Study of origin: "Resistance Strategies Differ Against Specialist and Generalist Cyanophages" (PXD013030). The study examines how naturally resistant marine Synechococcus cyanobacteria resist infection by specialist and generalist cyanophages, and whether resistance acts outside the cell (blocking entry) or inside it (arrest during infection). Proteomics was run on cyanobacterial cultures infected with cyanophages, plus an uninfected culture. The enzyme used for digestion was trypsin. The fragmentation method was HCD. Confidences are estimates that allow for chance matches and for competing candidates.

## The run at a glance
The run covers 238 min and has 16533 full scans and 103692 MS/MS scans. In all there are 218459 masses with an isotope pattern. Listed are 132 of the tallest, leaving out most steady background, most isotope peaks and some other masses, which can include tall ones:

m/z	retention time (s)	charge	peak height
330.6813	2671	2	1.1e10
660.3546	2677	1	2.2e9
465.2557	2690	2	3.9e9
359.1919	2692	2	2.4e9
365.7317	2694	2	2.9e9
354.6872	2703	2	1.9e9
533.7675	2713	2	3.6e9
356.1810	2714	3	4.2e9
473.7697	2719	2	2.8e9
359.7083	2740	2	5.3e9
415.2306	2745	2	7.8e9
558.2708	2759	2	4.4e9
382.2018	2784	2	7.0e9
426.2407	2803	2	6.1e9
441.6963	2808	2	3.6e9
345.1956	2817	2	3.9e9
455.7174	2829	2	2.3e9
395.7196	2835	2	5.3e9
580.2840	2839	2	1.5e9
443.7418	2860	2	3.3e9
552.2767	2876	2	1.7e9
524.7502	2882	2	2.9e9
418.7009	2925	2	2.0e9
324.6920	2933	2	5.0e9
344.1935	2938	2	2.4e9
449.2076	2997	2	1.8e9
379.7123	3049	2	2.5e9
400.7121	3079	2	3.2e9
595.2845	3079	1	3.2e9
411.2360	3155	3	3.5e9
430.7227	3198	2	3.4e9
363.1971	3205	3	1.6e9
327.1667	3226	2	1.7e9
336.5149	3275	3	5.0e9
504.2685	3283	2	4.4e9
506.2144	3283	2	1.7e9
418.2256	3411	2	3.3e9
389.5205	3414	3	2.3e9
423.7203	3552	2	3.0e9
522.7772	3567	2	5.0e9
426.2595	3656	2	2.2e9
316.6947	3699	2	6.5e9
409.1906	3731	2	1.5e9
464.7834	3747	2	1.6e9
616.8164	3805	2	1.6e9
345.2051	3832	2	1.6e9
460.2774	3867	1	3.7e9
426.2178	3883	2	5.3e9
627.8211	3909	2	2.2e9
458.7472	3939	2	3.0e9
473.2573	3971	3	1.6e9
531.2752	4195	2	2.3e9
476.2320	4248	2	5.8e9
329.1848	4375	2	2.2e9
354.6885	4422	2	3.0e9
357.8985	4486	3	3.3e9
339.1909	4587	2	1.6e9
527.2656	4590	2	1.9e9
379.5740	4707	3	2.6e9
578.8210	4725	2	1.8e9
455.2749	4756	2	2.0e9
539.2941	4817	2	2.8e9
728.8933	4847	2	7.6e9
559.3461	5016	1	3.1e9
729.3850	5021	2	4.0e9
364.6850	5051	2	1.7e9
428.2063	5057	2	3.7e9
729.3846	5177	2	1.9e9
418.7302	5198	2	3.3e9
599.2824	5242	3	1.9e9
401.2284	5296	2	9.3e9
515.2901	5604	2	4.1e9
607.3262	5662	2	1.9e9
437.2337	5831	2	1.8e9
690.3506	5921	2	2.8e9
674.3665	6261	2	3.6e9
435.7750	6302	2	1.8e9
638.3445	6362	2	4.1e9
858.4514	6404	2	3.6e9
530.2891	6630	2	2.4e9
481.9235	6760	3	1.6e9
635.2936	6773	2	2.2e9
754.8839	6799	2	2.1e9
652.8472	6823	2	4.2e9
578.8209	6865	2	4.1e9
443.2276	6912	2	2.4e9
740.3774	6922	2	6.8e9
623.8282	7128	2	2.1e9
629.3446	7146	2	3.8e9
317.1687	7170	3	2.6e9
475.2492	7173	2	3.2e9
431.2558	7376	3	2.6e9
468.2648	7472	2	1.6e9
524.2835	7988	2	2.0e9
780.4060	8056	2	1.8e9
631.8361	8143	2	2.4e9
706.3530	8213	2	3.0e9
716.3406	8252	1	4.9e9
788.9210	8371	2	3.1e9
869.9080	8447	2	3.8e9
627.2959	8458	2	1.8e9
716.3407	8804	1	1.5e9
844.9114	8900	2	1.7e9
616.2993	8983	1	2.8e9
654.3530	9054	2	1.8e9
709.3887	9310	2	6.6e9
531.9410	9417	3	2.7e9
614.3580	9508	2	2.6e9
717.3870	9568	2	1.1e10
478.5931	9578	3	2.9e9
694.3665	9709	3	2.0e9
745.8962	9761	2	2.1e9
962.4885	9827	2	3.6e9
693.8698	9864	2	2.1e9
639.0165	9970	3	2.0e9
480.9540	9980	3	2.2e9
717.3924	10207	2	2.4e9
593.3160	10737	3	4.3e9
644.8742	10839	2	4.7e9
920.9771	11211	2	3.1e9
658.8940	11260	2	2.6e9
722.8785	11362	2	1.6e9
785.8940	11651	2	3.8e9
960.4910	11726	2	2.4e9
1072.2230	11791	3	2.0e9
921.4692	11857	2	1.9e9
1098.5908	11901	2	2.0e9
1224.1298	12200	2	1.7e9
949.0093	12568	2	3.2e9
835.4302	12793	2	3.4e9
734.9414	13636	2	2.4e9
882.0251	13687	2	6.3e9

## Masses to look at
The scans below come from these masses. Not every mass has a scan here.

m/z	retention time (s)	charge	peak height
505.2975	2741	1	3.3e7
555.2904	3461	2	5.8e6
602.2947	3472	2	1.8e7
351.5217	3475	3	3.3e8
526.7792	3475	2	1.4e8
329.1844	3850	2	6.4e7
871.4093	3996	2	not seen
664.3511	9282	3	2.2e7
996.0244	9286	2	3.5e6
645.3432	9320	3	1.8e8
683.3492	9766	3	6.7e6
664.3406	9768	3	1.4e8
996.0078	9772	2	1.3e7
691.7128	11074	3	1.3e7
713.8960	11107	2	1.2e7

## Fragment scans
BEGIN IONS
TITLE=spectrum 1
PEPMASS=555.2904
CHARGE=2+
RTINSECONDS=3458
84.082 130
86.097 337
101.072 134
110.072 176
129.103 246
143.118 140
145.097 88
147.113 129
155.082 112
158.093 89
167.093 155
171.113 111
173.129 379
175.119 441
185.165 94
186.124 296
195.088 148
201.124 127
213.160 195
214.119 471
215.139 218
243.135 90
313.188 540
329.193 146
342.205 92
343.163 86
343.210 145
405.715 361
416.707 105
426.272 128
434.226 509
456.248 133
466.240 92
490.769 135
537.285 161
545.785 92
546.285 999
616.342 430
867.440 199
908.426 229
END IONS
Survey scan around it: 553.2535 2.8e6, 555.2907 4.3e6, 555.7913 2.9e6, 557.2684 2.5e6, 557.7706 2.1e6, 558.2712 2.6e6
Identified fragments: immonium L/I = 86.097 | immonium H = 110.072 | int. IG-CO = 143.118 | y1-NH3 = 158.093 | int. IG = 171.113 | y1 = 175.119 | a2 = 215.139 | b2 = 243.135 | int. GALA = 313.188 | y7++ = 405.715 | y8++ = 434.226 | y9++ = 490.769 | p-H2O++ = 546.285 | y6 = 616.342 | y8 = 867.440
Candidate: EIGH(cam)GALAER
Match confidence: moderate

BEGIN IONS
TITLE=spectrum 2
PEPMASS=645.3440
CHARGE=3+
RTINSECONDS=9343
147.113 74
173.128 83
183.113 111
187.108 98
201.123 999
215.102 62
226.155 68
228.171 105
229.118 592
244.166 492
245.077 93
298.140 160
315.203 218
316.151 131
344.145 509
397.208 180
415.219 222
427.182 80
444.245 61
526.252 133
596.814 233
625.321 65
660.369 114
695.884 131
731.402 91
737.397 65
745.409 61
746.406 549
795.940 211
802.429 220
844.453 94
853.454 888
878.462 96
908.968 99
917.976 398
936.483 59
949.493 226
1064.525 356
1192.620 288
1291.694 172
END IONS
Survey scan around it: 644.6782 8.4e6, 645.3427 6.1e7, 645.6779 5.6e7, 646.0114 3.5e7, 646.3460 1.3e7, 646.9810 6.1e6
Identified fragments: y1 = 147.113 | int. DV-CO = 187.108 | a2 = 201.123 | int. DV = 215.102 | y2-H2O = 226.155 | int. VK = 228.171 | b2 = 229.118 | y2 = 244.166 | int. ED = 245.077 | int. EAP = 298.140 | y3 = 315.203 | a3 = 316.151 | b3 = 344.145 | int. DVTV = 415.219 | y4 = 444.245 | b5-H2O = 526.252 | y11++ = 596.814 | b6-H2O = 625.321 | y13++ = 695.884 | y14-H2O++ = 737.397 | y7 = 745.409 | y14++ = 746.406 | y15++ = 795.940 | y8 = 802.429 | y16-H2O++ = 844.453 | y16++ = 853.454 | y17-H2O++ = 908.968 | y17++ = 917.976 | y9 = 949.493 | y10 = 1064.525 | y11 = 1192.620 | y12 = 1291.694
Candidate: VEDVTVVKDFGTSLEAPK
Match confidence: very high

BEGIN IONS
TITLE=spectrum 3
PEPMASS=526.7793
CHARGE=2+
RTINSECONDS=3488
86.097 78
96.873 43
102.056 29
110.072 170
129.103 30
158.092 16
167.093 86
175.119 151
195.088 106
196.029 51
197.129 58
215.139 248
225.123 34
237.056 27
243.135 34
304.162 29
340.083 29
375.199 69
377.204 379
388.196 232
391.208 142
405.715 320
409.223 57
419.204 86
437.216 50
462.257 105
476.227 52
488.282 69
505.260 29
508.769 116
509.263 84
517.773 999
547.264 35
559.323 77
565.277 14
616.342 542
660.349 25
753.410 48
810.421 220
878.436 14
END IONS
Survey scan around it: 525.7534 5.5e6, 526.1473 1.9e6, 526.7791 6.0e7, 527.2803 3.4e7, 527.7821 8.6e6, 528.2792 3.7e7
Identified fragments: immonium L/I = 86.097 | a1 = 102.056 | immonium H = 110.072 | y1-NH3 = 158.092 | int. GH-CO = 167.093 | y1 = 175.119 | int. GH = 195.088 | a2 = 215.139 | b2-H2O = 225.123 | b2 = 243.135 | y2 = 304.162 | y3 = 375.199 | y7++ = 377.204 | y8++ = 405.715 | a4 = 409.223 | b4-H2O = 419.204 | b4 = 437.216 | y9++ = 462.257 | b5-H2O = 476.227 | y4 = 488.282 | p-H2O++ = 517.773 | b6-H2O = 547.264 | y5 = 559.323 | b6 = 565.277 | y6 = 616.342 | b7-H2O = 660.349 | y7 = 753.410 | y8 = 810.421 | b9 = 878.436
Candidate: EIGHGALAER
Match confidence: very high

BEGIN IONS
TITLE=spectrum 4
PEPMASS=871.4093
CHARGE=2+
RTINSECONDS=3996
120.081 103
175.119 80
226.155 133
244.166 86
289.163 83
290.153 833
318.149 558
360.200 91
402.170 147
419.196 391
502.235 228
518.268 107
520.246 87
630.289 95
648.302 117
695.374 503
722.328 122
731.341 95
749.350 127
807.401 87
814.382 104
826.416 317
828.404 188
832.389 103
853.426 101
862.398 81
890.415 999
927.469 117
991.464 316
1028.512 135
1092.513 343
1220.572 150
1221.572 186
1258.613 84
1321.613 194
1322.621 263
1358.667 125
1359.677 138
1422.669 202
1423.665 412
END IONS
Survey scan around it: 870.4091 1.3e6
Identified fragments: nothing assigned
Candidate: no reliable match

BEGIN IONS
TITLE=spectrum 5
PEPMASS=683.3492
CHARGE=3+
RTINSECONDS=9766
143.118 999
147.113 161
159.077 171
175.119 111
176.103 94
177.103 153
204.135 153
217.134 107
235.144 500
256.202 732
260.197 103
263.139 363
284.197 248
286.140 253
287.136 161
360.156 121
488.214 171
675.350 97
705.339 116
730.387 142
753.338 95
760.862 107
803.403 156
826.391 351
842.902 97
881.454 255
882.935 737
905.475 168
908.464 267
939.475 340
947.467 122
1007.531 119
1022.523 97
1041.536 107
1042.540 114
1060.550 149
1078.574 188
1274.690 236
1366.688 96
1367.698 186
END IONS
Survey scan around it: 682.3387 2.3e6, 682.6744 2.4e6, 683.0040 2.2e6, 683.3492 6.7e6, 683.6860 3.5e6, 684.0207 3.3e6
Identified fragments: y1 = 147.113 | b2 = 159.077 | y3++ = 204.135 | y2 = 260.197 | b3 = 287.136 | int. PFD = 360.156 | int. QPFD = 488.214 | y15++ = 881.454 | y7 = 908.464 | y8 = 1007.531 | y9-H2O = 1060.550 | y9 = 1078.574 | y11 = 1274.690
Candidate: TGQPFDQPVAVGYSH(cam)FLK
Match confidence: moderate

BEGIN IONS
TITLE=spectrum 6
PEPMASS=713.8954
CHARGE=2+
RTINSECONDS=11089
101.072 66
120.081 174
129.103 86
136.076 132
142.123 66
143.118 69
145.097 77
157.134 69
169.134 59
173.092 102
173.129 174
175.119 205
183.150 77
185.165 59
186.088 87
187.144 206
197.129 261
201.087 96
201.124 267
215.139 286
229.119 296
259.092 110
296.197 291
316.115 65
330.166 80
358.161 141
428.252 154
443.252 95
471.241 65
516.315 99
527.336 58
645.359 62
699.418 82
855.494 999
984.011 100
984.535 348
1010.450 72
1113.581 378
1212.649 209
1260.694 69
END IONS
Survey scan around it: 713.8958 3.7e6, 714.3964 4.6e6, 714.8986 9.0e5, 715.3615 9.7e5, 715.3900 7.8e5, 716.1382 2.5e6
Identified fragments: int. TV-CO = 173.129 | y1 = 175.119 | a2 = 187.144 | b2-H2O = 197.129 | int. TV = 201.124 | b2 = 215.139 | int. VE = 229.119 | int. EE = 259.092 | b3-H2O = 296.197 | int. TVE = 330.166 | int. VEE = 358.161 | y7++ = 428.252 | b4 = 443.252 | y4 = 516.315 | y5 = 645.359 | y7 = 855.494 | y8 = 984.535 | y9 = 1113.581 | y10 = 1212.649
Candidate: LTVEEPLEEVLR
Match confidence: very high

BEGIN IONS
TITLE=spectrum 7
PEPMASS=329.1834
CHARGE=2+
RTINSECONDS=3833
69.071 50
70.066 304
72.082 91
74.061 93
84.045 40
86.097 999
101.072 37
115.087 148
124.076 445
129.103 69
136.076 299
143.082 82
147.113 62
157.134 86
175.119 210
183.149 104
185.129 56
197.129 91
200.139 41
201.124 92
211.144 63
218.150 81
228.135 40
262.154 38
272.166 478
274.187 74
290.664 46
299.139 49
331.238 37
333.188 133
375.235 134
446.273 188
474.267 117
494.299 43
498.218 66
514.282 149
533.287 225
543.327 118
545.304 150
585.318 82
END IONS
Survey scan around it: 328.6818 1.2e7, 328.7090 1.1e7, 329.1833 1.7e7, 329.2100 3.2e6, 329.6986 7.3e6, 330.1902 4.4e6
Identified fragments: nothing assigned
Candidate: unknown

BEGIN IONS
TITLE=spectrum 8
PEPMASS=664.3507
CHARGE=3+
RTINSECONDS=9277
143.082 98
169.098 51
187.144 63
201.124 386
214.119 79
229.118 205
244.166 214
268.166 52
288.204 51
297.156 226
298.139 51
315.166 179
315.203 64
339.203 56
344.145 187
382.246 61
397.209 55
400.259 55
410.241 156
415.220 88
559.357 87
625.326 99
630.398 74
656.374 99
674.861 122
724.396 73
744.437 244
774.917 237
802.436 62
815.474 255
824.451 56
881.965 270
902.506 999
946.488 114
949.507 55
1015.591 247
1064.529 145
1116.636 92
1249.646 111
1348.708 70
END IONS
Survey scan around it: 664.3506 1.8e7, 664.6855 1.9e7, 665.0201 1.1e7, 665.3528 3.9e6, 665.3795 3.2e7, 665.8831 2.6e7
Against scan 2, the neutral mass is about 57.02 Da heavier. Recurring here: that scan's b2, b3, y2, y3, y8, y9 and y10. Moved by the same mass, divided by the ion's charge: scan 2's y11 to 1249.646, y11++ to 625.326, y12 to 1348.708, y13++ to 724.396, y14++ to 774.917.
Identified fragments: int. AP = 169.098 | a2 = 201.124 | b2 = 229.118 | y2 = 244.166 | int. EAP = 298.139 | y3 = 315.203 | b3 = 344.145 | int. DVTV = 415.220 | y11++ = 625.326 | y12++ = 674.861 | y13++ = 724.396 | y14++ = 774.917 | y8 = 802.436 | y15++ = 824.451 | y16++ = 881.965 | y17++ = 946.488 | y9 = 949.507 | y10 = 1064.529 | y11 = 1249.646 | y12 = 1348.708
Candidate: VEDVTVVK(cam)DFGTSLEAPK
Match confidence: high

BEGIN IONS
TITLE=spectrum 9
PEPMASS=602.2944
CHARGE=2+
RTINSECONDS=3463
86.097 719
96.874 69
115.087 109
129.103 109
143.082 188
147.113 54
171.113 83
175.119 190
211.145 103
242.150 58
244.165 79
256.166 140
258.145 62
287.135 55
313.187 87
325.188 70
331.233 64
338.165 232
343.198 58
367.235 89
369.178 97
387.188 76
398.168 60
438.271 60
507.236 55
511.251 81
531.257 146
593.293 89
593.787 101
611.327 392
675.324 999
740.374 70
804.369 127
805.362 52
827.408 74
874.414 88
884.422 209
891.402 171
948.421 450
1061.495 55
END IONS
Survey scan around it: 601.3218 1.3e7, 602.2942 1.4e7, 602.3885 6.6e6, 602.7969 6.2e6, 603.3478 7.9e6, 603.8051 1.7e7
Identified fragments: immonium L/I = 86.097 | a2 = 115.087 | b2 = 143.082 | int. LG = 171.113 | y1 = 175.119 | int. ALG = 242.150 | b3 = 256.166 | int. LGS = 258.145 | b4 = 313.187 | y6++ = 338.165 | int. LGSE = 387.188 | y4 = 507.236 | b6-H2O = 511.251 | y10++ = 531.257 | p-H2O++ = 593.293 | p-NH3++ = 593.787 | y6-CH4SO = 611.327 | y6 = 675.324 | y7-CH4SO = 740.374 | y7 = 804.369 | y9-CH4SO = 884.422 | y8 = 891.402 | y9 = 948.421 | y10 = 1061.495
Candidate: AALGSEPANAM(ox)R
Match confidence: very high

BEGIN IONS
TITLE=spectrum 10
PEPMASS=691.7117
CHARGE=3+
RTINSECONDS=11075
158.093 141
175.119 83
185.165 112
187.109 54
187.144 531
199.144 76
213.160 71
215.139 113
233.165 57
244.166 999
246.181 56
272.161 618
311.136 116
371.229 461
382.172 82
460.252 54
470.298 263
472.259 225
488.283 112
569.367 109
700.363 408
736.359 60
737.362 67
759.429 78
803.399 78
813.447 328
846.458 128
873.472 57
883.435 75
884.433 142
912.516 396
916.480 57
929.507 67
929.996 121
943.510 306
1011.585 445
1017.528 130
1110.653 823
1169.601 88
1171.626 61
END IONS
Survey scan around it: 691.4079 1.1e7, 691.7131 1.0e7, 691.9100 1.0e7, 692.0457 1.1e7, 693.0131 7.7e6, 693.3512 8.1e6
Identified fragments: a2 = 187.144 | b2 = 215.139 | y2 = 246.181 | y4-H2O = 470.298 | y9++ = 472.259 | y7 = 759.429 | y8 = 846.458 | y17++ = 929.996 | y9 = 943.510 | b9 = 1017.528 | y11 = 1171.626
Candidate: TIDALM(ox)KLDLPSGVDIEVK
Match confidence: high

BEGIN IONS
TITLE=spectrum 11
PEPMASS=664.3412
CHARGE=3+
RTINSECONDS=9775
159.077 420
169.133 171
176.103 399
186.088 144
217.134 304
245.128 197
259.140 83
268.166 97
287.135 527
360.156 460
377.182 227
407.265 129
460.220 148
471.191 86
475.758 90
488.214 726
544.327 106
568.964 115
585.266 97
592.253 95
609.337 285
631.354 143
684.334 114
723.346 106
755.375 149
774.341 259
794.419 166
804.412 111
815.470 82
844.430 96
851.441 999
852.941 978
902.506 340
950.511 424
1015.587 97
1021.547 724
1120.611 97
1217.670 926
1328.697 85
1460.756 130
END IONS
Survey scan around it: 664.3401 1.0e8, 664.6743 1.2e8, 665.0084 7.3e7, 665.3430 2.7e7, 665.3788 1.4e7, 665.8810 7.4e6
Identified fragments: b2 = 159.077 | int. GQ = 186.088 | int. PF-CO = 217.134 | int. PF = 245.128 | a3 = 259.140 | int. PVA = 268.166 | b3 = 287.135 | int. PFD = 360.156 | y3 = 407.265 | y8++ = 475.758 | int. QPFD = 488.214 | y4 = 544.327 | y15+++ = 568.964 | int. PFDQP = 585.266 | y11++ = 609.337 | y5 = 631.354 | int. PFDQPV = 684.334 | b7 = 774.341 | y6 = 794.419 | y14++ = 804.412 | y15-NH3++ = 844.430 | y7 = 851.441 | y15++ = 852.941 | y8 = 950.511 | y9 = 1021.547 | y10 = 1120.611 | y11 = 1217.670 | y12-NH3 = 1328.697 | y13 = 1460.756
Candidate: TGQPFDQPVAVGYSHFLK
Match confidence: very high

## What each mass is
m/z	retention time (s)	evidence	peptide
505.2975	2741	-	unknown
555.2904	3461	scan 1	EIGH(cam)GALAER (uncertain)
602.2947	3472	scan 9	AALGSEPANAM(ox)R
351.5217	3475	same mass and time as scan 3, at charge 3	EIGHGALAER
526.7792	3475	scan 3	EIGHGALAER
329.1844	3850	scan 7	unknown
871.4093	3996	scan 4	unknown
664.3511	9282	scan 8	VEDVTVVK(cam)DFGTSLEAPK
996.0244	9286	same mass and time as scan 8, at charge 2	VEDVTVVK(cam)DFGTSLEAPK
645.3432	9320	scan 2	VEDVTVVKDFGTSLEAPK
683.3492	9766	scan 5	TGQPFDQPVAVGYSH(cam)FLK (uncertain)
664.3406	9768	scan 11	TGQPFDQPVAVGYSHFLK
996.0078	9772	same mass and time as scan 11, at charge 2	TGQPFDQPVAVGYSHFLK
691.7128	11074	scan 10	TIDALM(ox)KLDLPSGVDIEVK
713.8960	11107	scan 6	LTVEEPLEEVLR